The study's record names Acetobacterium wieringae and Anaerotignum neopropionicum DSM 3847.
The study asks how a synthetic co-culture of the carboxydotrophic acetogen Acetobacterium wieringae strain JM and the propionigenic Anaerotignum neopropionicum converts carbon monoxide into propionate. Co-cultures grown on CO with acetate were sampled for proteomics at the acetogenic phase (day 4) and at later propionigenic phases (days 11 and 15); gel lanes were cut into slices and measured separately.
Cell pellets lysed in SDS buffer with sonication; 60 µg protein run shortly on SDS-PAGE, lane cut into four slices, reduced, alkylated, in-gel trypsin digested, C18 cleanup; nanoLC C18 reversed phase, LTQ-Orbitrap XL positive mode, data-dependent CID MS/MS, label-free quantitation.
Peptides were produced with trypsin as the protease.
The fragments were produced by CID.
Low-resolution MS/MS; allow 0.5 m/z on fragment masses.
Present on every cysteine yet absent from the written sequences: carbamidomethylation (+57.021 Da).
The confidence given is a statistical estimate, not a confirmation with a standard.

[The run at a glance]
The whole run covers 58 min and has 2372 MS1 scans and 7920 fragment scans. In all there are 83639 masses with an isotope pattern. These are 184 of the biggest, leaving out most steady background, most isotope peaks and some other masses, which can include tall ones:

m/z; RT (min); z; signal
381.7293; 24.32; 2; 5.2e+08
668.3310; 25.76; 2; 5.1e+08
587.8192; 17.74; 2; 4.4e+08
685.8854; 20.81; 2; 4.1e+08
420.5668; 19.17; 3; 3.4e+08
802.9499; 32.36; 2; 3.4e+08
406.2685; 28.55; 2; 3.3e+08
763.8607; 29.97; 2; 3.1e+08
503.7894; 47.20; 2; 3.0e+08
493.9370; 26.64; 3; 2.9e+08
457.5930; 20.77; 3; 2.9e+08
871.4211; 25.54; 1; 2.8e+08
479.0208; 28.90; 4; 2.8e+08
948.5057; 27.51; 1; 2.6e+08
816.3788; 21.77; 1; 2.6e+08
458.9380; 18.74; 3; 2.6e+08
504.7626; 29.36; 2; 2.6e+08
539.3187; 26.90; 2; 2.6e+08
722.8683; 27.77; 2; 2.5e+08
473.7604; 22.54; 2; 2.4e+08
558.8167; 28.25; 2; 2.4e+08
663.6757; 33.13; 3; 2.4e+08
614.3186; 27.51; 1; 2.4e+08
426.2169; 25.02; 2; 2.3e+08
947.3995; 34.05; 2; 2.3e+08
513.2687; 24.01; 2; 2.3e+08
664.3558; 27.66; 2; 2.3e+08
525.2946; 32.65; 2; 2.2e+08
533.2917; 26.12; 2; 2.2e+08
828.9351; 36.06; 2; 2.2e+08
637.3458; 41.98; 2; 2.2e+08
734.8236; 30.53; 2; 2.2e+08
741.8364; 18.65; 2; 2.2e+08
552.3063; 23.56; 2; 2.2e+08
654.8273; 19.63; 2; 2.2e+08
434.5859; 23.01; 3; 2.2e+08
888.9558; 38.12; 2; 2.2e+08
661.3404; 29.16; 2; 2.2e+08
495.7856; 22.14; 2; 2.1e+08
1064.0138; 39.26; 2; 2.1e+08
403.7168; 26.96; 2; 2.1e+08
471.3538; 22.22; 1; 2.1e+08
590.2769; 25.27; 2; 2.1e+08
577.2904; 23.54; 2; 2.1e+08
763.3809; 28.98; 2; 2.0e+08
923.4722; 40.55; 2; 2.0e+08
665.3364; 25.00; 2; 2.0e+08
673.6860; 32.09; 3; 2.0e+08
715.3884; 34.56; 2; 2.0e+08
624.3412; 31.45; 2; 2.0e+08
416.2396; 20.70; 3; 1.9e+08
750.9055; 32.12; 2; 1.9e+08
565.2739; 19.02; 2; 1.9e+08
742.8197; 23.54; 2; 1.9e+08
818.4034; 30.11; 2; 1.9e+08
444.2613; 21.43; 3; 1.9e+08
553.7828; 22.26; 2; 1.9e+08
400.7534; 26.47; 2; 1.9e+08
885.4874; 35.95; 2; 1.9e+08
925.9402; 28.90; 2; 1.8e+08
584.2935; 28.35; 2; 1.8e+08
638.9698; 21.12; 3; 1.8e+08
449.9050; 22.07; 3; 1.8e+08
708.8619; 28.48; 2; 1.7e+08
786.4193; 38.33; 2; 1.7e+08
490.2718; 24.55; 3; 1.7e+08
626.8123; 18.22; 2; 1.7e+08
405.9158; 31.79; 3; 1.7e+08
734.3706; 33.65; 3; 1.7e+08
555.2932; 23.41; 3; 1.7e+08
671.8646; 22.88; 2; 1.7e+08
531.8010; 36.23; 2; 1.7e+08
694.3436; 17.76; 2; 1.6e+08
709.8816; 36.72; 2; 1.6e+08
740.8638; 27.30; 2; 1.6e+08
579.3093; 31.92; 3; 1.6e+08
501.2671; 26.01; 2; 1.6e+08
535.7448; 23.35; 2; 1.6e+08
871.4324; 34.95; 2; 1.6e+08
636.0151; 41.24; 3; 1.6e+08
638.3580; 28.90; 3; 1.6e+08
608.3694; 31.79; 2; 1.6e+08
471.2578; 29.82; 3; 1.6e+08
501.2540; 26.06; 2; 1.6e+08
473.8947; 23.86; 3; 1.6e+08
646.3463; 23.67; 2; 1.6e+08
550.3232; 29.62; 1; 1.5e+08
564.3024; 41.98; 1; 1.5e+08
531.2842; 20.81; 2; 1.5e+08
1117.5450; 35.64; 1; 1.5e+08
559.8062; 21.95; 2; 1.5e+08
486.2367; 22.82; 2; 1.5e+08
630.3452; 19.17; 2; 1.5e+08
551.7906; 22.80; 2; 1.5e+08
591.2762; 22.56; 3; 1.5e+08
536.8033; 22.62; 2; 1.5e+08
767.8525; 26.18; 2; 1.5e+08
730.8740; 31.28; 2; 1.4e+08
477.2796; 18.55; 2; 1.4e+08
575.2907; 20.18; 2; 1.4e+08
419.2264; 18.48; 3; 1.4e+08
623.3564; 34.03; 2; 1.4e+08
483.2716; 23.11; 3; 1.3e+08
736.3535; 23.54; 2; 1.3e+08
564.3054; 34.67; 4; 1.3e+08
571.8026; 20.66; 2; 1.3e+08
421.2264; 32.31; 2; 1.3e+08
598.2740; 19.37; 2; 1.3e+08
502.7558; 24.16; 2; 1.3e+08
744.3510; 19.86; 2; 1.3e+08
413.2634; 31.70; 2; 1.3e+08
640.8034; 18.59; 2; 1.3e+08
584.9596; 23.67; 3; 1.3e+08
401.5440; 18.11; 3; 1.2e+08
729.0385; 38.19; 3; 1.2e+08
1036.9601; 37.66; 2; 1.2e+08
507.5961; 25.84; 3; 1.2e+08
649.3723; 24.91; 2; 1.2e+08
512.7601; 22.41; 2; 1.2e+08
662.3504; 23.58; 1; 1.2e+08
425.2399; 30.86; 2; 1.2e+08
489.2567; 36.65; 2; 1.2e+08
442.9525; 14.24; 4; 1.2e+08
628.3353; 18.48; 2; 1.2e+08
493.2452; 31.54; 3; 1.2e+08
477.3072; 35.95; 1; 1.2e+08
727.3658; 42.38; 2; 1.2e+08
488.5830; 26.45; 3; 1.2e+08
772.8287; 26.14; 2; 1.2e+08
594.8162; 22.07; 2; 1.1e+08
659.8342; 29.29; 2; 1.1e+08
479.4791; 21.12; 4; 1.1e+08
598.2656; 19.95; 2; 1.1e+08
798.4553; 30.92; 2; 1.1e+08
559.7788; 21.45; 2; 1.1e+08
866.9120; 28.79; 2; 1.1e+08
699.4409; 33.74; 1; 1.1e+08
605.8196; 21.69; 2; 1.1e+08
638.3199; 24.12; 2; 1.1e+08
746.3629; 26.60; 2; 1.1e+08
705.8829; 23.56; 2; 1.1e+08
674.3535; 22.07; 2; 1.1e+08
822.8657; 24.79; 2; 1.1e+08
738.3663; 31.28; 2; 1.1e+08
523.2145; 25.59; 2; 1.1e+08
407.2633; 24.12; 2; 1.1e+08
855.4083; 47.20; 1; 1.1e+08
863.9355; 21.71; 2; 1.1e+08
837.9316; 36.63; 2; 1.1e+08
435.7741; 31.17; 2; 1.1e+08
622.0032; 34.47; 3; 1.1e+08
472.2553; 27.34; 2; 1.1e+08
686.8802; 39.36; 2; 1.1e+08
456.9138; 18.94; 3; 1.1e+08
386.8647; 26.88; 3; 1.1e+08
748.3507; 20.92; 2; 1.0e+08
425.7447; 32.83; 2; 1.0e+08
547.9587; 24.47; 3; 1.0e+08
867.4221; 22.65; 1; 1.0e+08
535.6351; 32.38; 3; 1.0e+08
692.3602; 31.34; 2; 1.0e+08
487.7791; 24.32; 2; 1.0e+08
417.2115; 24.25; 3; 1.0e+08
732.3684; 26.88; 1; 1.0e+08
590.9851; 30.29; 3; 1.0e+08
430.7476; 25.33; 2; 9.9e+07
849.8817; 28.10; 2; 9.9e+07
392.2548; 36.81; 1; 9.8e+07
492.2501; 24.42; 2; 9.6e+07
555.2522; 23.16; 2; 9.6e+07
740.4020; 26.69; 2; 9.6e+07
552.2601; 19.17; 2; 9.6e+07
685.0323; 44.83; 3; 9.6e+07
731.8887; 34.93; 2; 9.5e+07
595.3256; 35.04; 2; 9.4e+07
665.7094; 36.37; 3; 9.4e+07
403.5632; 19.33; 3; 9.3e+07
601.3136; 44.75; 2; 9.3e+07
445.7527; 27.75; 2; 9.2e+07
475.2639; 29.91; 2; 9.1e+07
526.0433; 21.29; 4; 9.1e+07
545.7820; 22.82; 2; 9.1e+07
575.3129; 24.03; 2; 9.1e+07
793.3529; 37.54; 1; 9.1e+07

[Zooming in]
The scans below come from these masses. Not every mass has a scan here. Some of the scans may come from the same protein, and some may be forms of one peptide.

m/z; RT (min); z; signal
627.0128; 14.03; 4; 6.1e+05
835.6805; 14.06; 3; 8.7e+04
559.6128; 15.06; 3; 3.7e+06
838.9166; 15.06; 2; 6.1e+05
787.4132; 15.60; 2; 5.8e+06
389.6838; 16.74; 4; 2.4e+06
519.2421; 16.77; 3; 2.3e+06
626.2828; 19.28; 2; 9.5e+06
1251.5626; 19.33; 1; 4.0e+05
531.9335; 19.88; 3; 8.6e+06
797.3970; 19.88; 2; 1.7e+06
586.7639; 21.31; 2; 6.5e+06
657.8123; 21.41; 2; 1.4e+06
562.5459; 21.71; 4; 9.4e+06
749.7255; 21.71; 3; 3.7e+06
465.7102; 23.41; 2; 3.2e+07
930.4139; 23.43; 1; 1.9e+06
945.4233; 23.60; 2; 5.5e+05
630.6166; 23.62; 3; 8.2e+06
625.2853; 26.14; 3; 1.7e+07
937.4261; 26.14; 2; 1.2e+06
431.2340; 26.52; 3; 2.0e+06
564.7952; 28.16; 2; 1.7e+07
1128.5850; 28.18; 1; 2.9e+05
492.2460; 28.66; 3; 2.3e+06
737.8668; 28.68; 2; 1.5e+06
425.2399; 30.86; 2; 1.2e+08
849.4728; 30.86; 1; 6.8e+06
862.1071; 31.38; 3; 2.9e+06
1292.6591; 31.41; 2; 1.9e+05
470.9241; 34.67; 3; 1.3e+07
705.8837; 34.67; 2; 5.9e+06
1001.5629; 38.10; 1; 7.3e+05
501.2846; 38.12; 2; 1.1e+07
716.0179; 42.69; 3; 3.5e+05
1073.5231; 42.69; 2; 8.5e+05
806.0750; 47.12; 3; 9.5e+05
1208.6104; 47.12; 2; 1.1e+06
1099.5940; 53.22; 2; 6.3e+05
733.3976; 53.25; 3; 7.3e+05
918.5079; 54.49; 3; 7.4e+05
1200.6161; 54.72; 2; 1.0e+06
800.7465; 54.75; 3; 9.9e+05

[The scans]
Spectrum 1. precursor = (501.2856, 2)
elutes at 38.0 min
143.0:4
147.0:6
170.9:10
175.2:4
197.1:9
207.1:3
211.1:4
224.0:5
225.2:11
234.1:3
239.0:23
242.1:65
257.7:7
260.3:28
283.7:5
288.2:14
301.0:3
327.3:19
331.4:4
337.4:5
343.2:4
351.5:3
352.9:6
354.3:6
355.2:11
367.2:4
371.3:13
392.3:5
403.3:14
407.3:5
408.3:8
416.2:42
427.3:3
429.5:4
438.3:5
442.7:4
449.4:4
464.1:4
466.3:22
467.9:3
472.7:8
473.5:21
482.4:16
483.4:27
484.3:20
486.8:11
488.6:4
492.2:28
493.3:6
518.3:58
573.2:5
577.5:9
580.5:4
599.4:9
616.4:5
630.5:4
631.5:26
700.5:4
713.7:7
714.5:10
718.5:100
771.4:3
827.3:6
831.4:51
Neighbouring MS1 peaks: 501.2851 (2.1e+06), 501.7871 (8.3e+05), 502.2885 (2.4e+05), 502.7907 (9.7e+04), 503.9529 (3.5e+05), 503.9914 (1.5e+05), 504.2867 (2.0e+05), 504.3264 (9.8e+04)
Rank 1: GLISLDDLR
ID confidence: confident, 99%
Lower-ranked matches: none
From: Cysteine desulfurase IscS (iscS_2, A0A1F2PHD2, Acetobacterium wieringae)
Peak assignments: 175.2 (y1), 288.2 (y2), 403.3 (y3), 518.3 (y4), 631.5 (y5), 718.5 (y6), 831.4 (y7), 416.2 (y7++), 371.3 (b4), 599.4 (b6), 714.5 (b7), 700.5 (y6-H2O), 466.3 (b5-H2O), 492.2 (parent-H2O++)

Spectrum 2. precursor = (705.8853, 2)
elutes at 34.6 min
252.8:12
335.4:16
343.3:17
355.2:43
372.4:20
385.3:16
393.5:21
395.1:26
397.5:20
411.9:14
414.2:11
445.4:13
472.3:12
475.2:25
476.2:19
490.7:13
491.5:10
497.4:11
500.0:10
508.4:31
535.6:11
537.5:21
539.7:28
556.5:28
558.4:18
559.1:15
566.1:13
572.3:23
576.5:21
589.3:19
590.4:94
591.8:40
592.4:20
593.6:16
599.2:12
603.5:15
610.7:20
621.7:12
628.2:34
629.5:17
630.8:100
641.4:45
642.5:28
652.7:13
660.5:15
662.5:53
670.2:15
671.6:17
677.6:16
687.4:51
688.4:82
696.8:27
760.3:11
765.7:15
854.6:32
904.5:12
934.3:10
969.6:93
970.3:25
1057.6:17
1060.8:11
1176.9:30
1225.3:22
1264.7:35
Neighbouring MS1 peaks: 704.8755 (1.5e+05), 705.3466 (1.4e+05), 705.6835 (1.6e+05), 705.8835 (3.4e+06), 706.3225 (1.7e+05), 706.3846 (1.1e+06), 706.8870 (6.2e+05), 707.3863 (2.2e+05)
Rank 1: DLNVDLLSVSAHK
ID confidence: confident, 99%
Lower-ranked matches: none
From: Cysteine desulfurase IscS (iscS_2, A0A1F2PHD2, Acetobacterium wieringae)
Peak assignments: 355.2 (y3), 628.2 (y6), 854.6 (y8), 969.6 (y9), 591.8 (y11++), 343.3 (b3), 1264.7 (b12)

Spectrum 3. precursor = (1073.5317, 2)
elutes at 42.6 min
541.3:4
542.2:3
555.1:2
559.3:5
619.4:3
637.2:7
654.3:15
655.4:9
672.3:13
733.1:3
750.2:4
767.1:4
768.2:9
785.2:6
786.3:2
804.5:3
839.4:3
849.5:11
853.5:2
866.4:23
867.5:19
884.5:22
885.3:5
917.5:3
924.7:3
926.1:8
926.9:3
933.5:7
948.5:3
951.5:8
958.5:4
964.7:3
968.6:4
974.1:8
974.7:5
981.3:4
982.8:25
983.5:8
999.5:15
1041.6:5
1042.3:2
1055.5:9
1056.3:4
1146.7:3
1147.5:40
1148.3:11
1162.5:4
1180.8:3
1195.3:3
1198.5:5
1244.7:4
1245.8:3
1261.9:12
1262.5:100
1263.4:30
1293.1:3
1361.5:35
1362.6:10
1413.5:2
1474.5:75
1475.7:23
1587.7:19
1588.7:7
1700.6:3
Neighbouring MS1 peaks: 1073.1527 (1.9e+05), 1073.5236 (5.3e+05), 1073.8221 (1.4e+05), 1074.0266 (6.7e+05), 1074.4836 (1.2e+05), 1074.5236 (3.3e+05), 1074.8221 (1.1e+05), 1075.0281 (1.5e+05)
Rank 1: TETNLILVDPVM[+15.9949]ADHGELY
ID confidence: probable, 90%
Lower-ranked matches: none
From: pyridoxal kinase (pdxK, A0A1F2PF24, Acetobacterium wieringae)
Peak assignments: 733.1 (y6), 951.5 (y8), 1147.5 (y10), 1262.5 (y11), 1361.5 (y12), 1474.5 (y13), 1587.7 (y14), 958.5 (y17++), 559.3 (b5), 672.3 (b6), 884.5 (b8), 999.5 (b9), 541.3 (b5-H2O), 654.3 (b6-H2O), 768.2 (b7-NH3), 866.4 (b8-H2O), 974.1 (b18-H2O++), 885.3 (b8 13C), 1148.3 (y10 13C), 1263.4 (y11 13C), 1362.6 (y12 13C), 1588.7 (y14 13C)

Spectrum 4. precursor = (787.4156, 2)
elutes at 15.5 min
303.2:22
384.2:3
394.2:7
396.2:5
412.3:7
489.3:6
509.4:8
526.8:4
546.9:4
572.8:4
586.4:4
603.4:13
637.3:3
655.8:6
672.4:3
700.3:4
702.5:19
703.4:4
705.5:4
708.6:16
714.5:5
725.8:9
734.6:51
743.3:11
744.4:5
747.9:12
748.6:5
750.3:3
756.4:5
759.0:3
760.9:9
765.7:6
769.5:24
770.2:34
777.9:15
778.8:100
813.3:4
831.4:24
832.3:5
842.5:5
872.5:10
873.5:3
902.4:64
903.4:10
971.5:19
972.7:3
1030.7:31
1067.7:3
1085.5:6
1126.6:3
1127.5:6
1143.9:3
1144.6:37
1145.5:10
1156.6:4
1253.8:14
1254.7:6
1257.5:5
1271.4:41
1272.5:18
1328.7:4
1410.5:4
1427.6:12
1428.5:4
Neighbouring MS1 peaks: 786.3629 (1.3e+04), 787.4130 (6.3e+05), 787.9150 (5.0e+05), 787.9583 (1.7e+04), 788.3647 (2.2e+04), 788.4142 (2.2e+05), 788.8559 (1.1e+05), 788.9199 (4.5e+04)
Rank 1: GTGTINKAEVNADGVK
ID confidence: confident, 99%
Lower-ranked matches: none
From: Clostridial hydrophobic W (FXB42_00070, A0A5D0WVC5, Acetobacterium wieringae)
Peak assignments: 303.2 (y3), 489.3 (y5), 603.4 (y6), 702.5 (y7), 831.4 (y8), 902.4 (y9), 1030.7 (y10), 1144.6 (y11), 572.8 (y11++), 1257.5 (y12), 708.6 (y14++), 759.0 (y15++), 672.4 (b7), 743.3 (b8), 872.5 (b9), 971.5 (b10), 1085.5 (b11), 1156.6 (b12), 1271.4 (b13), 1328.7 (b14), 1427.6 (b15), 813.3 (y8-H2O), 1126.6 (y11-H2O), 1127.5 (y11-NH3), 412.3 (b5-H2O), 1067.7 (b11-H2O), 1253.8 (b13-H2O), 1410.5 (b15-NH3), 778.8 (parent-H2O++), 703.4 (y7 13C), 744.4 (b8 13C), 832.3 (y8 13C), 873.5 (b9 13C), 903.4 (y9 13C), 972.7 (b10 13C), 1145.5 (y11 13C), 1272.5 (b13 13C), 1428.5 (b15 13C)

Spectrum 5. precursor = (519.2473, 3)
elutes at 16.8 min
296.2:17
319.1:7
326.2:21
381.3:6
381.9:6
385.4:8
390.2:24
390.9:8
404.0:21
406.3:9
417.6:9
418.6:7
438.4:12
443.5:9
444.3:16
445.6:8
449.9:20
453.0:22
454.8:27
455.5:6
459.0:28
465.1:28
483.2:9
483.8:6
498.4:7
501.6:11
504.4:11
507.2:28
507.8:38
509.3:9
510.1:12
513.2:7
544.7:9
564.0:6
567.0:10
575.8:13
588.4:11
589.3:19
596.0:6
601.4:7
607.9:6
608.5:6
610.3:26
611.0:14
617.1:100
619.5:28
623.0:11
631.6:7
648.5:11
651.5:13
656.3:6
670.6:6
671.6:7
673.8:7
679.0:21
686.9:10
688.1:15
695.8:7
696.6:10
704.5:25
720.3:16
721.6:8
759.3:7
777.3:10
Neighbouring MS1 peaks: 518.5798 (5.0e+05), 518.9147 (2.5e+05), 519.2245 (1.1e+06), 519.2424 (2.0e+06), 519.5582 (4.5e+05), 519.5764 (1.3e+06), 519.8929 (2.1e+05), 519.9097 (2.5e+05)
Rank 1: LRDHEQEELSHY
ID confidence: probable, 90%
Lower-ranked matches: none
From: Glycine--tRNA ligase (glyQS, A0A136WIX2, Anaerotignum neopropionicum)
Peak assignments: 319.1 (y2), 406.3 (y3), 648.5 (y5), 777.3 (y6), 326.2 (b5++), 390.2 (b6++), 454.8 (b7++), 575.8 (b9++), 619.5 (b10++), 688.1 (b11++)

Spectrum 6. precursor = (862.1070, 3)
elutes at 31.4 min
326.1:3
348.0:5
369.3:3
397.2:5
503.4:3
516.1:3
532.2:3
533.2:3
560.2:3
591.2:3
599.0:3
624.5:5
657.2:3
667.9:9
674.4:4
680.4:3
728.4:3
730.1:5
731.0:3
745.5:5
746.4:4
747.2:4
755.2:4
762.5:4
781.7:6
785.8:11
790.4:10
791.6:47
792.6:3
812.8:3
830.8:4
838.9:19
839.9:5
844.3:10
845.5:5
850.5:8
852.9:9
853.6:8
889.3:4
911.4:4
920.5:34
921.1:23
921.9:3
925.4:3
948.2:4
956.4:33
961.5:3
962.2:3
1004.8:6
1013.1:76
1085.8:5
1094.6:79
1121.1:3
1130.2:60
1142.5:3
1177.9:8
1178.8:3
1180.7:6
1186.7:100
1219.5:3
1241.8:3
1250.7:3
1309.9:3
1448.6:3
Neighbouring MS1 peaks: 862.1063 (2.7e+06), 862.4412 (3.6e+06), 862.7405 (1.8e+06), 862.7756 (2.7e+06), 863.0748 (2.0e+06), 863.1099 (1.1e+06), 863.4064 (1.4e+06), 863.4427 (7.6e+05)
Rank 1: LVLAYNAYDNLSNNTKPTYNPAK
ID confidence: confident, 99%
Lower-ranked matches: none
From: Clostridial hydrophobic W (FXB42_00070, A0A5D0WVC5, Acetobacterium wieringae)
Peak assignments: 790.4 (y7), 624.5 (y11++), 667.9 (y12++), 781.7 (y14++), 838.9 (y15++), 920.5 (y16++), 956.4 (y17++), 1013.1 (y18++), 1094.6 (y19++), 1130.2 (y20++), 1186.7 (y21++), 791.6 (y21+++), 397.2 (b4), 674.4 (b6), 745.5 (b7), 1250.7 (b11), 728.4 (b7-NH3), 785.8 (y21-H2O+++ or y21-NH3+++)

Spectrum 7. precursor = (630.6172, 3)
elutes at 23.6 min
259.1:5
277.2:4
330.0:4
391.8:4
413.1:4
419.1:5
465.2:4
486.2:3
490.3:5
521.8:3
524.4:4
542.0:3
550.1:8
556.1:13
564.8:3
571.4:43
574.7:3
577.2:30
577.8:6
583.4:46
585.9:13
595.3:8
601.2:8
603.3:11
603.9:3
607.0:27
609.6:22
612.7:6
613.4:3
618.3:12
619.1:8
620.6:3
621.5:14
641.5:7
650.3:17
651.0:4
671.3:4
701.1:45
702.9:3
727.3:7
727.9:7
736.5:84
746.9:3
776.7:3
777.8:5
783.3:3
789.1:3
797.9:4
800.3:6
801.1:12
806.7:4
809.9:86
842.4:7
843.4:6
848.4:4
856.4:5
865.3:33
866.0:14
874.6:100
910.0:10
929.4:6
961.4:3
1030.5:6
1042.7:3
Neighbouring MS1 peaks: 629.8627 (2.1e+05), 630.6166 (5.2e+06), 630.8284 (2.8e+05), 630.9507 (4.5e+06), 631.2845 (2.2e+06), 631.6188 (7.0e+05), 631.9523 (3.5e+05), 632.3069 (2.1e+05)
Rank 1: AAEM[+15.9949]ATEQLEENAAHMK
ID confidence: confident, 99%
Lower-ranked matches: none
From: Cysteine desulfurase IscS (iscS_2, A0A1F2PHD2, Acetobacterium wieringae)
Peak assignments: 486.2 (y4), 671.3 (y6), 800.3 (y7), 929.4 (y8), 465.2 (y8++), 521.8 (y9++), 585.9 (y10++), 650.3 (y11++), 701.1 (y12++), 736.5 (y13++), 809.9 (y14++), 874.6 (y15++), 583.4 (y15+++), 910.0 (y16++), 607.0 (y16+++), 419.1 (b4), 490.3 (b5), 848.4 (b8), 961.4 (b9), 801.1 (y14-H2O++)

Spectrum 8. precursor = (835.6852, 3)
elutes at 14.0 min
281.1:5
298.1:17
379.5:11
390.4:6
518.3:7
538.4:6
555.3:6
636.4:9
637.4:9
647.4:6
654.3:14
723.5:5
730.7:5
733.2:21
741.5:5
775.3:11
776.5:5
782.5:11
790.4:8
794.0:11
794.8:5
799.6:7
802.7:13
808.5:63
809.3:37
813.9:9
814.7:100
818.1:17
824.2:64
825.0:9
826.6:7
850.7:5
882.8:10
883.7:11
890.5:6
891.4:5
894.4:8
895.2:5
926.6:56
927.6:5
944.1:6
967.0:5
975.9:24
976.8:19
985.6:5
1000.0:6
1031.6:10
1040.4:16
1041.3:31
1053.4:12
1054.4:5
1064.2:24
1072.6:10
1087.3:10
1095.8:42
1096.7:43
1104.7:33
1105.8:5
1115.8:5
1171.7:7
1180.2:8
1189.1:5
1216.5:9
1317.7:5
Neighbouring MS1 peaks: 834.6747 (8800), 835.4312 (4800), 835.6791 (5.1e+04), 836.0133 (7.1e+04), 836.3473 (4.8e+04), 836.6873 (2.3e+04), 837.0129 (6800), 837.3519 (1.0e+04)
Rank 1: CHQEVSGQDM[+15.9949]TYYDQEKNEK
ID confidence: confident, 99%
Lower-ranked matches: none
From: Glycine--tRNA ligase (glyQS, A0A136WIX2, Anaerotignum neopropionicum)
Peak assignments: 390.4 (y3), 518.3 (y4), 647.4 (y5), 775.3 (y6), 890.5 (y7), 1053.4 (y8), 1216.5 (y9), 1317.7 (y10), 733.2 (y11++), 790.4 (y12++), 882.8 (y14++), 926.6 (y15++), 975.9 (y16++), 1040.4 (y17++), 1104.7 (y18++), 782.5 (y19+++), 298.1 (b2), 555.3 (b4), 654.3 (b5), 1041.3 (b9), 808.5 (b13++), 1180.2 (b19++), 967.0 (y16-H2O++), 1031.6 (y17-H2O++), 636.4 (b11-H2O++ or b5-H2O), 1054.4 (y8 13C)

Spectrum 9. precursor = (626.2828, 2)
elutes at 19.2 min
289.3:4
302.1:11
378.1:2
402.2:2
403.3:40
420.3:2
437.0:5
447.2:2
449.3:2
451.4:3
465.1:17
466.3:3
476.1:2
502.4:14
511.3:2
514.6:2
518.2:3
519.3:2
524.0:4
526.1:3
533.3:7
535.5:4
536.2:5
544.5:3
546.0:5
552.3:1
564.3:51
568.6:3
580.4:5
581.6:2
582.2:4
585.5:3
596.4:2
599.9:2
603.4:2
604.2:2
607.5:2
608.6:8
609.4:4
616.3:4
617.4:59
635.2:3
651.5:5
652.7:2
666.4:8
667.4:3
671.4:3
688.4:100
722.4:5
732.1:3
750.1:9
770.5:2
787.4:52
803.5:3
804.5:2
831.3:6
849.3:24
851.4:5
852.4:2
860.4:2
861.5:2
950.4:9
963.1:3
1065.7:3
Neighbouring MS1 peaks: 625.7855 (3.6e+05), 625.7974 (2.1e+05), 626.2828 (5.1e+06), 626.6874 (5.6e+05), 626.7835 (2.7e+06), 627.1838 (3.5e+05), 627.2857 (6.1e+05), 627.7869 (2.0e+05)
Rank 1: DADYVADVNNR
ID confidence: confident, 99%
Lower-ranked matches: none
From: Cyclodeaminase/cyclohydrolase family protein (fchA, A0A1F2PCK9, Acetobacterium wieringae)
Peak assignments: 289.3 (y2), 403.3 (y3), 502.4 (y4), 688.4 (y6), 787.4 (y7), 950.4 (y8), 1065.7 (y9), 533.3 (y9++), 302.1 (b3), 465.1 (b4), 564.3 (b5), 635.2 (b6), 750.1 (b7), 849.3 (b8), 671.4 (y6-NH3), 831.3 (b8-H2O)

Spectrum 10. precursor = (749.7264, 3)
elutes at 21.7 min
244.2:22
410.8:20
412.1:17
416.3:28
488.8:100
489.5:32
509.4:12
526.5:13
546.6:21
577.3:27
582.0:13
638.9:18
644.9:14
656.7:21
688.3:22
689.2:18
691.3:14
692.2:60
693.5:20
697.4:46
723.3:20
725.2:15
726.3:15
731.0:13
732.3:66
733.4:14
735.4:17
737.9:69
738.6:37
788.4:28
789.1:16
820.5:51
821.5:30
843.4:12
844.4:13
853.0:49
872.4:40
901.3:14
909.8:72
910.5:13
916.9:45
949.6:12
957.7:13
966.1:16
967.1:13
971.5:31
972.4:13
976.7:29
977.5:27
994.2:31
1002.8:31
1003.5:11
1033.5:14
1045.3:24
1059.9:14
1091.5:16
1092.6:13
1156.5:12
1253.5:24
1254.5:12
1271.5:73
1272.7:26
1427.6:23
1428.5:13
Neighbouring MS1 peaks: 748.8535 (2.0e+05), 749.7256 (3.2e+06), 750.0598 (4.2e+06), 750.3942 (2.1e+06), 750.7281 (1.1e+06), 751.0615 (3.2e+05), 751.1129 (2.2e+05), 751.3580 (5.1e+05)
Against scan 4, this peptide measures about 673.34 Da heavier. The peaks in common include scan 4's b9, b10, b12, b13 and b15. Shifted by that mass, divided by the ion's charge: scan 4's y3 to 976.7 (y9 here), y11++ to 909.8 (y17++ here), y14++ to 1045.3 (y20++ here).
Rank 1: GTGTINKAEVNADGVKFETAPK
ID confidence: confident, 99%
Lower-ranked matches: none
From: Clostridial hydrophobic W (FXB42_00070, A0A5D0WVC5, Acetobacterium wieringae)
Peak assignments: 244.2 (y2), 416.3 (y4), 692.2 (y6), 820.5 (y7), 410.8 (y7++), 976.7 (y9), 488.8 (y9++), 1091.5 (y10), 582.0 (y11++), 638.9 (y12++), 688.3 (y13++), 788.4 (y15++), 909.8 (y17++), 966.1 (y18++), 1045.3 (y20++), 697.4 (y20+++), 731.0 (y21+++), 872.4 (b9), 971.5 (b10), 1156.5 (b12), 1271.5 (b13), 1427.6 (b15), 916.9 (b18++), 1002.8 (b20++), 412.1 (b5-H2O), 726.3 (b8-NH3), 821.5 (y7 13C), 972.4 (b10 13C), 1092.6 (y10 13C), 1272.7 (b13 13C), 1428.5 (b15 13C)

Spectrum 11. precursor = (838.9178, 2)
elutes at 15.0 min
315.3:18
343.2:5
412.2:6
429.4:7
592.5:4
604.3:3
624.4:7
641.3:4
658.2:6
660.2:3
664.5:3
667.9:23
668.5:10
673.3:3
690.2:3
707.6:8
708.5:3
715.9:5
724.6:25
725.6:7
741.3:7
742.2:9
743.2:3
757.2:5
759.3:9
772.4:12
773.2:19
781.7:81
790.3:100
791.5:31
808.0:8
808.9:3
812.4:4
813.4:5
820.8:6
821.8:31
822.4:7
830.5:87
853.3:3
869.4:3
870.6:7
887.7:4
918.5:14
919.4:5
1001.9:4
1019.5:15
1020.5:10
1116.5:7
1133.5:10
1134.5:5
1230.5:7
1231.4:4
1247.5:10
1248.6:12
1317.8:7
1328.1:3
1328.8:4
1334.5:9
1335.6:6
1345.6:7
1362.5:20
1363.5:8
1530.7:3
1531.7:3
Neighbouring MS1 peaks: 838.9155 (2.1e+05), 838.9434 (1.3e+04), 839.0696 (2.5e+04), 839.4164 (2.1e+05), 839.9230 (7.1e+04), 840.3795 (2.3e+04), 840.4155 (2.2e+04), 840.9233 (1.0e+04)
Relative to scan 6, the neutral mass is about 907.48 Da lighter. Shared peaks include that scan's y7, y11++, y12++ and y14++. Moved by the same mass: scan 6's b11 to 343.2 (b3 here).
Rank 1: DNLSNNTKPTYNPAK
ID confidence: confident, 99%
Lower-ranked matches: none
From: Clostridial hydrophobic W (FXB42_00070, A0A5D0WVC5, Acetobacterium wieringae)
Peak assignments: 315.3 (y3), 429.4 (y4), 790.3 (y7), 918.5 (y8), 1019.5 (y9), 1133.5 (y10), 1247.5 (y11), 624.4 (y11++), 1334.5 (y12), 667.9 (y12++), 724.6 (y13++), 781.7 (y14++), 343.2 (b3), 658.2 (b6), 759.3 (b7), 1248.6 (b11), 1362.5 (b12), 1530.7 (b14), 773.2 (y7-NH3), 1116.5 (y10-NH3), 641.3 (b6-NH3), 741.3 (b7-H2O), 742.2 (b7-NH3), 869.4 (b8-H2O), 1345.6 (b12-NH3), 772.4 (y14-H2O++ or y7-H2O), 743.2 (b7-NH3 13C), 791.5 (y7 13C), 919.4 (y8 13C), 1020.5 (y9 13C), 1134.5 (y10 13C), 1335.6 (y12 13C), 1363.5 (b12 13C), 1531.7 (b14 13C)

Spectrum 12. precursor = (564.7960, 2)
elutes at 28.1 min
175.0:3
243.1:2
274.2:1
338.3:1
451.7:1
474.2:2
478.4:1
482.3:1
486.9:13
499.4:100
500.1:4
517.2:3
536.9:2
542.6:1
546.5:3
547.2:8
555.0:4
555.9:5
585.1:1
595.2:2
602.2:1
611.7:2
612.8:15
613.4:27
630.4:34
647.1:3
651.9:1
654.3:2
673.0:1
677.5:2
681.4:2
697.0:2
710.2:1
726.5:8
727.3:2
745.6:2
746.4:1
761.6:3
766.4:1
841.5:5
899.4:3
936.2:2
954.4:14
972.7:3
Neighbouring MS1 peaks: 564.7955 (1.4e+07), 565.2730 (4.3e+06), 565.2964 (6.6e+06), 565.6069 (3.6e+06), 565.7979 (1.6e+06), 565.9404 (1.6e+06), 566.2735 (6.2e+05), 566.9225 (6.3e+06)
Rank 1: GVMDNIPQVR
ID confidence: confident, 99%
Lower-ranked matches: none
From: Cysteine desulfurase IscS (iscS_2, A0A1F2PHD2, Acetobacterium wieringae)
Peak assignments: 175.0 (y1), 499.4 (y4), 612.8 (y5), 726.5 (y6), 841.5 (y7), 972.7 (y8), 486.9 (y8++), 517.2 (b5), 630.4 (b6), 954.4 (b9), 500.1 (b5-NH3), 613.4 (b6-NH3), 555.9 (parent-H2O++)

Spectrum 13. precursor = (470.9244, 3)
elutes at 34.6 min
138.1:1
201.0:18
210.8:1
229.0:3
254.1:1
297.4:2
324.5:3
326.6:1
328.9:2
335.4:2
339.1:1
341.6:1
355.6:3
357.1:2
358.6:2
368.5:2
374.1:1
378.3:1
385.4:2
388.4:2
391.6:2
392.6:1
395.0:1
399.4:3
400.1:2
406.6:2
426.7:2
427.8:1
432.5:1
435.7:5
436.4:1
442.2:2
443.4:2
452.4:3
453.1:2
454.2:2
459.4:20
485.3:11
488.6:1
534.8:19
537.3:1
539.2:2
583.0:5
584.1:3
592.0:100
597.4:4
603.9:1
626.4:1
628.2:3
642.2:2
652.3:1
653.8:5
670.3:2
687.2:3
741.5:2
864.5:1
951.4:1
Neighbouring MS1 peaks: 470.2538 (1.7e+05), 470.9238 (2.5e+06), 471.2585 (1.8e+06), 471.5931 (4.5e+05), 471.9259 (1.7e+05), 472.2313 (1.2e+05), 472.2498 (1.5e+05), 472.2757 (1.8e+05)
Rank 1: DLNVDLLSVSAHK
ID confidence: confident, 99%
Lower-ranked matches: none
From: Cysteine desulfurase IscS (iscS_2, A0A1F2PHD2, Acetobacterium wieringae)
Peak assignments: 628.2 (y6), 741.5 (y7), 534.8 (y10++), 357.1 (y10+++), 592.0 (y11++), 229.0 (b2), 435.7 (b8++), 201.0 (a2), 485.3 (y9++ or b9++)

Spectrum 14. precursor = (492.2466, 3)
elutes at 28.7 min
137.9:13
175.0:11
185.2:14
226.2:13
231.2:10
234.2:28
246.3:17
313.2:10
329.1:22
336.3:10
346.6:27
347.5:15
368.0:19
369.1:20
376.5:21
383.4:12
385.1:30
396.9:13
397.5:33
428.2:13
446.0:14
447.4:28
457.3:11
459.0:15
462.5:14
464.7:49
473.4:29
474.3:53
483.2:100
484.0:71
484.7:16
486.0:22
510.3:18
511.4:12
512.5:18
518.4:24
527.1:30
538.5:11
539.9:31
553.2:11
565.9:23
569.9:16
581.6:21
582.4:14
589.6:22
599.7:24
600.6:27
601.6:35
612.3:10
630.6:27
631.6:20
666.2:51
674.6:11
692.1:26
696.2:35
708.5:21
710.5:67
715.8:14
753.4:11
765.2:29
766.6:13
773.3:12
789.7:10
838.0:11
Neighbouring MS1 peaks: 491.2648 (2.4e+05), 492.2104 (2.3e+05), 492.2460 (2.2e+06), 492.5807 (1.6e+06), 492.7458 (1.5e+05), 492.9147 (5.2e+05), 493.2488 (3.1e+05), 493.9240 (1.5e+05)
Rank 1: KCTEFVEALYSK
ID confidence: confident, 98%
Lower-ranked matches: none
From: Cyclodeaminase/cyclohydrolase family protein (fchA, A0A1F2PCK9, Acetobacterium wieringae)
Peak assignments: 234.2 (y2), 397.5 (y3), 510.3 (y4), 710.5 (y6), 666.2 (b5), 383.4 (b6++), 483.2 (b8++), 539.9 (b9++), 474.3 (b8-H2O++)

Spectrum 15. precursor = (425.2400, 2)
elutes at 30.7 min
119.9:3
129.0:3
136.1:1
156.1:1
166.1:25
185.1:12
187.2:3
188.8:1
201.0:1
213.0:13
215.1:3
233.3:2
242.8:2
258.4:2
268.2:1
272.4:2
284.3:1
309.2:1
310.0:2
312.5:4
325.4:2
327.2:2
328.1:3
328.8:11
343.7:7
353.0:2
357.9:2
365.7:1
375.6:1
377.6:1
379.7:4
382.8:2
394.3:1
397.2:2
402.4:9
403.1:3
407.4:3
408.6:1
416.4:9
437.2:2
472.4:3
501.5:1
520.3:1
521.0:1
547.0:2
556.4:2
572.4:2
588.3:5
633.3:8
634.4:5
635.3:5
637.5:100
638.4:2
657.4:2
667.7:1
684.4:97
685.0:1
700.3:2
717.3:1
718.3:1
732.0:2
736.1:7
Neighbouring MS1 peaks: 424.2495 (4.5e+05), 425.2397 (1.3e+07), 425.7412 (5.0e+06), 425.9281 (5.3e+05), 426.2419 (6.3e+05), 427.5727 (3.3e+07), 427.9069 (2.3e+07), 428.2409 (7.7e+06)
Rank 1: VIDDIKF
ID confidence: probable, 95%
Lower-ranked matches: none
From: Iron-sulfur cluster assembly scaffold protein (iscU_2, A0A1F2PI37, Acetobacterium wieringae)
Peak assignments: 166.1 (y1), 407.4 (y3), 637.5 (y5), 213.0 (b2), 328.1 (b3), 684.4 (b6), 185.1 (a2), 416.4 (parent-H2O++), 119.9 (imm F), 638.4 (y5 13C)

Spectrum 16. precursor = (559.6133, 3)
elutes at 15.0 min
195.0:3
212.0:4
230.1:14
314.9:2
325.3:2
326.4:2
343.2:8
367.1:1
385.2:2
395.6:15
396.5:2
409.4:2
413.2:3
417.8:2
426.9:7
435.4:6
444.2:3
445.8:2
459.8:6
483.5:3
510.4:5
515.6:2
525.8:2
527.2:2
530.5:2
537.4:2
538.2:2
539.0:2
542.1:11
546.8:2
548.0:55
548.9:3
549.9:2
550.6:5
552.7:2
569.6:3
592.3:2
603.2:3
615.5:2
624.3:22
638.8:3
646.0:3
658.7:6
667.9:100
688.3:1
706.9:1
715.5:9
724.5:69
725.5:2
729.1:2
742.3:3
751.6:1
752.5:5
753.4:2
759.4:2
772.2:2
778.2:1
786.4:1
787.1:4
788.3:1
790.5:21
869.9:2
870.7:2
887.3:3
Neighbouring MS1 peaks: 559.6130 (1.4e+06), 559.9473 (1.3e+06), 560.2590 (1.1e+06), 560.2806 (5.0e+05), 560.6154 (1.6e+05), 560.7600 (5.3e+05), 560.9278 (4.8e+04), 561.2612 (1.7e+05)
The same neutral mass as scan 11, at another charge and at about the same time. Recurring here: that scan's b3, b7, y7, y11++, y12++ and y13++.
Rank 1: DNLSNNTKPTYNPAK
ID confidence: confident, 99%
Lower-ranked matches: none
From: Clostridial hydrophobic W (FXB42_00070, A0A5D0WVC5, Acetobacterium wieringae)
Peak assignments: 592.3 (y5), 790.5 (y7), 395.6 (y7++), 459.8 (y8++), 510.4 (y9++), 624.3 (y11++), 667.9 (y12++), 724.5 (y13++), 230.1 (b2), 343.2 (b3), 759.4 (b7), 887.3 (b8), 715.5 (y13-H2O++), 527.2 (b5-NH3)

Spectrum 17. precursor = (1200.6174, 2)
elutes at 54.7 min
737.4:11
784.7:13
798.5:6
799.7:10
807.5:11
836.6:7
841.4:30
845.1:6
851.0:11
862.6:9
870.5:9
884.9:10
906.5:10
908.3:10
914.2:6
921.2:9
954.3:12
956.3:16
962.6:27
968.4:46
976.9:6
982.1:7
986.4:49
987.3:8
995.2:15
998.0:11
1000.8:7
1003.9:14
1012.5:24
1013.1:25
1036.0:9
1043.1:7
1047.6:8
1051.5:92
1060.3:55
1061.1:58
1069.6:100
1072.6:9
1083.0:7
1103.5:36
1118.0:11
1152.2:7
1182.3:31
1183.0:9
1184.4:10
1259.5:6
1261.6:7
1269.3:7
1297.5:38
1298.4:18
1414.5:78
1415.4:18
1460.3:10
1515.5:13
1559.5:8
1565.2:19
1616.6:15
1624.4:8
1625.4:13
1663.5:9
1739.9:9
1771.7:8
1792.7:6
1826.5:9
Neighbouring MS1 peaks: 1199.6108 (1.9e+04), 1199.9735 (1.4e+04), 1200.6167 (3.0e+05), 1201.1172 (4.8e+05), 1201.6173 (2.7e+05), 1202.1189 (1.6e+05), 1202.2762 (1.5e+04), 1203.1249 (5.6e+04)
Rank 1: IYLDHAATTPVDPAVVETMLPF
ID confidence: confident, 99%
Lower-ranked matches: none
From: Cysteine desulfurase IscS (iscS_2, A0A1F2PHD2, Acetobacterium wieringae)
Peak assignments: 737.4 (y6), 1103.5 (y10), 1414.5 (y13), 1515.5 (y14), 1616.6 (y15), 986.4 (b9), 1182.3 (b11), 1297.5 (b12), 1663.5 (b16), 1792.7 (b17), 1013.1 (b19++), 1069.6 (b20++), 1118.0 (b21++), 968.4 (b9-H2O), 987.3 (b9 13C), 1298.4 (b12 13C), 1415.4 (y13 13C)

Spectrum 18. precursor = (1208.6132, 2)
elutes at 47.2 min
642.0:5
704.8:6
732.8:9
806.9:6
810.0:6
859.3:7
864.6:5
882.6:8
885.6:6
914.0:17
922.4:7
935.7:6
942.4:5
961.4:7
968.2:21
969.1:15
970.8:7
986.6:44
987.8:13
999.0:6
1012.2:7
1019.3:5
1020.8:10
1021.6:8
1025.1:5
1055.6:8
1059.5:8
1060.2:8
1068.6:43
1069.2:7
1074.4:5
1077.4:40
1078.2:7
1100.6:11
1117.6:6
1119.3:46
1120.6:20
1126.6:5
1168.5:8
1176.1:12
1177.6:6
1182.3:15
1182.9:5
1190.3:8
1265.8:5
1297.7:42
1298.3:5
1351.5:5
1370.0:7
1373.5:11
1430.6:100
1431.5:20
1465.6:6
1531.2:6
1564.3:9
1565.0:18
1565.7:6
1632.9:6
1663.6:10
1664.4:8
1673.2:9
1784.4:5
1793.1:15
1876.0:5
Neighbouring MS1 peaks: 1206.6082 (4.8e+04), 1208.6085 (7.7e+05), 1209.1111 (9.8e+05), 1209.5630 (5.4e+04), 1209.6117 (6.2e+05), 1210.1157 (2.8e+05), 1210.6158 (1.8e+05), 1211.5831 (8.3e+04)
Compared with scan 17, this peptide measures about 15.99 Da heavier. The peaks in common include that scan's b9, b11, b12, b16 and b17. Moved by the same mass, divided by the ion's charge: scan 17's b20++ to 1077.4, y10 to 1119.3, y13 to 1430.6, y15 to 1632.9.
Rank 1: IYLDHAATTPVDPAVVETM[+15.9949]LPF
ID confidence: confident, 99%
Lower-ranked matches: none
From: Cysteine desulfurase IscS (iscS_2, A0A1F2PHD2, Acetobacterium wieringae)
Peak assignments: 1119.3 (y10), 1430.6 (y13), 1632.9 (y15), 986.6 (b9), 1182.3 (b11), 1297.7 (b12), 1465.6 (b14), 1565.0 (b15), 1663.6 (b16), 1793.1 (b17), 1077.4 (b20++), 1876.0 (b18-H2O), 1068.6 (b20-H2O++), 1055.6 (a10), 1431.5 (y13 13C), 1664.4 (b16 13C)

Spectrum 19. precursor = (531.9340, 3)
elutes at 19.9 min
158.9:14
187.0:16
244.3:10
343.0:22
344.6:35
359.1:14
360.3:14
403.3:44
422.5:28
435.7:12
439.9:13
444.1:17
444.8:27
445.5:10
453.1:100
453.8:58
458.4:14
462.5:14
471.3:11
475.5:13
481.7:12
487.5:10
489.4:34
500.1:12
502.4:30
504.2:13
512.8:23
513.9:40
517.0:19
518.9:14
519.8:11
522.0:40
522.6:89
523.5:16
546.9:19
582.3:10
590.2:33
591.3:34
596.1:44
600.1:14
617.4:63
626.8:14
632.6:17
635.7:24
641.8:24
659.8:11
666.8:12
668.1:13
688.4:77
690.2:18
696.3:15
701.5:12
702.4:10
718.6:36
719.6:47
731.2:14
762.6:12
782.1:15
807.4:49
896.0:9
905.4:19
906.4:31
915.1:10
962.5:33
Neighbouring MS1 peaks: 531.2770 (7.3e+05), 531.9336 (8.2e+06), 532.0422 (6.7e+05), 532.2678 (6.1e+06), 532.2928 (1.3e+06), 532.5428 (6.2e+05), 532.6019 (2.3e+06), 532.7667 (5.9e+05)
Compared with scan 9, this peptide measures about 342.23 Da heavier. The peaks in common include scan 9's y3, y4 and y6. Shifted by that mass: that scan's b4 to 807.4 (b7 here), b5 to 906.4 (b8 here).
Rank 1: TIKDADYVADVNNR
ID confidence: confident, 99%
Lower-ranked matches: none
From: Cyclodeaminase/cyclohydrolase family protein (fchA, A0A1F2PCK9, Acetobacterium wieringae)
Peak assignments: 403.3 (y3), 502.4 (y4), 617.4 (y5), 688.4 (y6), 458.4 (b4), 807.4 (b7), 906.4 (b8), 453.8 (b8++), 489.4 (b9++), 546.9 (b10++), 701.5 (b13-H2O++)

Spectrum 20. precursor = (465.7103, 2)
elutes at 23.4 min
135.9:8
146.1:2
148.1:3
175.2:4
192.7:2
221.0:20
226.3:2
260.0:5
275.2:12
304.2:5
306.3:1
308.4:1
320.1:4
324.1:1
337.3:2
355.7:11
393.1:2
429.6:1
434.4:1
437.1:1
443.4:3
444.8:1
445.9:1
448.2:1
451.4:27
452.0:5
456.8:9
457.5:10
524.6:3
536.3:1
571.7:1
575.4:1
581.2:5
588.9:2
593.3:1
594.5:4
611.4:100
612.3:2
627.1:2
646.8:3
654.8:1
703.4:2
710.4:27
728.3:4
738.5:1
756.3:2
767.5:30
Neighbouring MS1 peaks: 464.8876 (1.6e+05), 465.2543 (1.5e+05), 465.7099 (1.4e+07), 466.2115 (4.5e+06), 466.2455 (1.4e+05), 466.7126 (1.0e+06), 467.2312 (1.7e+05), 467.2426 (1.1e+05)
Rank 1: YGVCFER
ID confidence: confident, 99%
Lower-ranked matches: none
From: pyridoxal kinase (pdxK, A0A1F2PF24, Acetobacterium wieringae)
Peak assignments: 175.2 (y1), 304.2 (y2), 451.4 (y3), 611.4 (y4), 710.4 (y5), 355.7 (y5++), 767.5 (y6), 221.0 (b2), 320.1 (b3), 756.3 (b6), 728.3 (a6), 456.8 (parent-H2O++), 612.3 (y4 13C)

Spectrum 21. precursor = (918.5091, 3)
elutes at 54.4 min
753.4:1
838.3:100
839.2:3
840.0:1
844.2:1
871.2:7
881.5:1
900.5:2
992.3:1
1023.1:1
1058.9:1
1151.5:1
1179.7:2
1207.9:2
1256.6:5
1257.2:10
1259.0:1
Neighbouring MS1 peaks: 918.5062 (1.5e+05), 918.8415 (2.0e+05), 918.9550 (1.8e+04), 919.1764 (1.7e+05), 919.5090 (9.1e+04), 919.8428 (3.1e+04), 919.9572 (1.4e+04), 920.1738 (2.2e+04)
Rank 1: AAVPGGGGAAALVGAVGTALAGM[+15.9949]VGNLTTGKK
ID confidence: possible, 60%
Lower-ranked matches: none
From: Cyclodeaminase/cyclohydrolase family protein (fchA, A0A1F2PCK9, Acetobacterium wieringae), if the peptide is right
Peak assignments: 1256.6 (y29++), 838.3 (y29+++), 871.2 (y30+++)

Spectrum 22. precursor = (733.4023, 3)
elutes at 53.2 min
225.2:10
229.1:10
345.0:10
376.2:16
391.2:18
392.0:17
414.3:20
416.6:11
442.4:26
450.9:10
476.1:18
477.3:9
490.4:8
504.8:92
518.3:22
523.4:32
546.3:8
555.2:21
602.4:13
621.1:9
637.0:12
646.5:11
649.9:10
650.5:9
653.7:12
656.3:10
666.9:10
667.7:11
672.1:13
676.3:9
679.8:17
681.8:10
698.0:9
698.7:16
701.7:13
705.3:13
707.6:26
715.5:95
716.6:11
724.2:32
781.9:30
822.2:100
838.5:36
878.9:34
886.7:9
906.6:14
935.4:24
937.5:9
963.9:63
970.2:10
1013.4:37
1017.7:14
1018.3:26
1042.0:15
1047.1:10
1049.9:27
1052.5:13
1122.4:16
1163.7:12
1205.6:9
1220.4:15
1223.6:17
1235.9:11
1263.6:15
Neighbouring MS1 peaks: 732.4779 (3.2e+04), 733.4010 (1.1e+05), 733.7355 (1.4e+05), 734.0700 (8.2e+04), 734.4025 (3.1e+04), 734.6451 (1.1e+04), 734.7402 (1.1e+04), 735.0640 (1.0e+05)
Rank 1: TAVGLLPIAAAGIDIDALM[+15.9949]DGGK
ID confidence: probable, 90%
Lower-ranked matches: none
From: Glucose-6-phosphate isomerase (pgi, A0A5D0WNW3, Acetobacterium wieringae)
Peak assignments: 376.2 (y4), 523.4 (y5), 707.6 (y7), 822.2 (y8), 935.4 (y9), 1163.7 (y11), 1220.4 (y12), 646.5 (y13++), 681.8 (y14++), 878.9 (y18++), 963.9 (y20++), 1013.4 (y21++), 442.4 (b5), 555.2 (b6), 518.3 (b12++), 1263.6 (b14), 781.9 (b17++), 838.5 (b18++), 1017.7 (b22-H2O++ or b12-H2O)

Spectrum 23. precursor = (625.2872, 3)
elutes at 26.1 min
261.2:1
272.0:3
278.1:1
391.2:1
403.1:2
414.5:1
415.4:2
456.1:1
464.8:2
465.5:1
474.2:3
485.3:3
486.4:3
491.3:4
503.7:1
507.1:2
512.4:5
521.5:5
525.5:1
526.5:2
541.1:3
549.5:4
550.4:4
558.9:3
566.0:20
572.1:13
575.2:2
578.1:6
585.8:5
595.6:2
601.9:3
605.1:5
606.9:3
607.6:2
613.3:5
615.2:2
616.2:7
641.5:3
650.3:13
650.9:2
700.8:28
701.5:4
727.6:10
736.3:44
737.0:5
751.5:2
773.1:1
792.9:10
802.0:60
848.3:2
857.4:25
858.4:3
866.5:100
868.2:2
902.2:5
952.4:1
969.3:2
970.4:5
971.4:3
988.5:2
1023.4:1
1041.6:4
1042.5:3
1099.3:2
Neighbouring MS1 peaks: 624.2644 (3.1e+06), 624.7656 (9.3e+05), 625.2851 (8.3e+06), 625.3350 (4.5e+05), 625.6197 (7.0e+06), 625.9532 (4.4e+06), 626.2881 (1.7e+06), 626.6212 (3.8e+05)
Against scan 7, this peptide measures about 15.99 Da lighter. Recurring here: scan 7's y4, y10++, y12++ and y13++. Shifted by that mass, divided by the ion's charge: that scan's b5 to 474.2, y14++ to 802.0, y15++ to 866.5, y16++ to 902.2.
Rank 1: AAEMATEQLEENAAHMK
ID confidence: confident, 99%
Lower-ranked matches: none
From: Cysteine desulfurase IscS (iscS_2, A0A1F2PHD2, Acetobacterium wieringae)
Peak assignments: 486.4 (y4), 585.8 (y10++), 700.8 (y12++), 736.3 (y13++), 802.0 (y14++), 866.5 (y15++), 902.2 (y16++), 272.0 (b3), 474.2 (b5), 727.6 (y13-H2O++), 792.9 (y14-H2O++), 857.4 (y15-H2O++), 572.1 (y15-H2O+++), 650.3 (y11++ or b12-H2O++)

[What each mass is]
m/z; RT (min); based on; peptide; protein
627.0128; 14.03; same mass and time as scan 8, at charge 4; CHQEVSGQDM[+15.9949]TYYDQEKNEK; glyQS
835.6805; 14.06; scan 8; CHQEVSGQDM[+15.9949]TYYDQEKNEK; glyQS
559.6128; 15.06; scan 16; DNLSNNTKPTYNPAK; Clostridial hydrophobic W (A0A5D0WVC5)
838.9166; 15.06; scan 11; DNLSNNTKPTYNPAK; Clostridial hydrophobic W (A0A5D0WVC5)
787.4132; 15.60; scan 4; GTGTINKAEVNADGVK; Clostridial hydrophobic W (A0A5D0WVC5)
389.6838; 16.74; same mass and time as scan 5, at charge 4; LRDHEQEELSHY; glyQS
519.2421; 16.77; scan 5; LRDHEQEELSHY; glyQS
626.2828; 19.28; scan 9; DADYVADVNNR; fchA
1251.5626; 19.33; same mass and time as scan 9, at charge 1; DADYVADVNNR; fchA
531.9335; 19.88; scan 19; TIKDADYVADVNNR; fchA
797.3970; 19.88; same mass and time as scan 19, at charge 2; TIKDADYVADVNNR; fchA
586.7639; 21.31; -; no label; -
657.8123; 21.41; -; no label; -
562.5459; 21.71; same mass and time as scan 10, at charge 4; GTGTINKAEVNADGVKFETAPK; Clostridial hydrophobic W (A0A5D0WVC5)
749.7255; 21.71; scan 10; GTGTINKAEVNADGVKFETAPK; Clostridial hydrophobic W (A0A5D0WVC5)
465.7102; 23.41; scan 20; YGVCFER; pdxK
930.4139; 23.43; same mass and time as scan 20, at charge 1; YGVCFER; pdxK
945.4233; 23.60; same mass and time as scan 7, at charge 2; AAEM[+15.9949]ATEQLEENAAHMK; Cysteine desulfurase IscS (A0A1F2PHD2)
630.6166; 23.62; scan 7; AAEM[+15.9949]ATEQLEENAAHMK; Cysteine desulfurase IscS (A0A1F2PHD2)
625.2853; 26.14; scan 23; AAEMATEQLEENAAHMK; Cysteine desulfurase IscS (A0A1F2PHD2)
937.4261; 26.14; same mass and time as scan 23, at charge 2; AAEMATEQLEENAAHMK; Cysteine desulfurase IscS (A0A1F2PHD2)
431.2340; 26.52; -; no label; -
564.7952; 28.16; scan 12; GVMDNIPQVR; Cysteine desulfurase IscS (A0A1F2PHD2)
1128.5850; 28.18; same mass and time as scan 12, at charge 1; GVMDNIPQVR; Cysteine desulfurase IscS (A0A1F2PHD2)
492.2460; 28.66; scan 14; KCTEFVEALYSK; fchA
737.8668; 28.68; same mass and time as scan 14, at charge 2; KCTEFVEALYSK; fchA
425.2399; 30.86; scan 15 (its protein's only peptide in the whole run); VIDDIKF; Iron-sulfur cluster assembly scaffold protein (A0A1F2PI37) (rests on one peptide)
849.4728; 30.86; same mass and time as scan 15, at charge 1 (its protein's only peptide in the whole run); VIDDIKF; Iron-sulfur cluster assembly scaffold protein (A0A1F2PI37) (rests on one peptide)
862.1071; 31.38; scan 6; LVLAYNAYDNLSNNTKPTYNPAK; Clostridial hydrophobic W (A0A5D0WVC5)
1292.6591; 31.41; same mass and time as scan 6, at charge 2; LVLAYNAYDNLSNNTKPTYNPAK; Clostridial hydrophobic W (A0A5D0WVC5)
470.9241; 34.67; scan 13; DLNVDLLSVSAHK; Cysteine desulfurase IscS (A0A1F2PHD2)
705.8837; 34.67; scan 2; DLNVDLLSVSAHK; Cysteine desulfurase IscS (A0A1F2PHD2)
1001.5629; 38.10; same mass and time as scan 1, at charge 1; GLISLDDLR; Cysteine desulfurase IscS (A0A1F2PHD2)
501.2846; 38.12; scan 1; GLISLDDLR; Cysteine desulfurase IscS (A0A1F2PHD2)
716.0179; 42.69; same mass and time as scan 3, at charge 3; TETNLILVDPVM[+15.9949]ADHGELY; pdxK
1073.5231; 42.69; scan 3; TETNLILVDPVM[+15.9949]ADHGELY; pdxK
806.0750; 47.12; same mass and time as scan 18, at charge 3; IYLDHAATTPVDPAVVETM[+15.9949]LPF; Cysteine desulfurase IscS (A0A1F2PHD2)
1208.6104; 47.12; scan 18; IYLDHAATTPVDPAVVETM[+15.9949]LPF; Cysteine desulfurase IscS (A0A1F2PHD2)
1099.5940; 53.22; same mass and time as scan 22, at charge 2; TAVGLLPIAAAGIDIDALM[+15.9949]DGGK; pgi
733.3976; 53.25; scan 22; TAVGLLPIAAAGIDIDALM[+15.9949]DGGK; pgi
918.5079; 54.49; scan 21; AAVPGGGGAAALVGAVGTALAGM[+15.9949]VGNLTTGKK (uncertain); fchA, if the peptide is right
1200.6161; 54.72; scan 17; IYLDHAATTPVDPAVVETMLPF; Cysteine desulfurase IscS (A0A1F2PHD2)
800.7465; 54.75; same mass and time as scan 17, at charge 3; IYLDHAATTPVDPAVVETMLPF; Cysteine desulfurase IscS (A0A1F2PHD2)

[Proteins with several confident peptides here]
- Scans 1, 2, 7, 12, 13, 17, 18 and 23: 5 peptides of Cysteine desulfurase IscS (iscS_2, A0A1F2PHD2, Acetobacterium wieringae). These scans cover residues 4-25, 126-134, 190-202, 249-265 and 274-283 of its 402 residues.
- Scans 3 and 20: 2 peptides of pyridoxal kinase (pdxK, A0A1F2PF24, Acetobacterium wieringae). These scans cover residues 103-121 and 266-272 of its 283 residues.
- Scans 4, 6, 10, 11 and 16: 4 peptides of Clostridial hydrophobic W (FXB42_00070, A0A5D0WVC5, Acetobacterium wieringae). These scans cover residues 366-387 and 565-587 of its 621 residues.
- Scans 5 and 8: 2 peptides of Glycine--tRNA ligase (glyQS, A0A136WIX2, Anaerotignum neopropionicum). These scans cover residues 262-273 and 304-323 of its 462 residues.
- Scans 9, 14 and 19: 3 peptides of Cyclodeaminase/cyclohydrolase family protein (fchA, A0A1F2PCK9, Acetobacterium wieringae). These scans cover residues 17-28 and 182-195 of its 219 residues. Scan 21 may belong here too.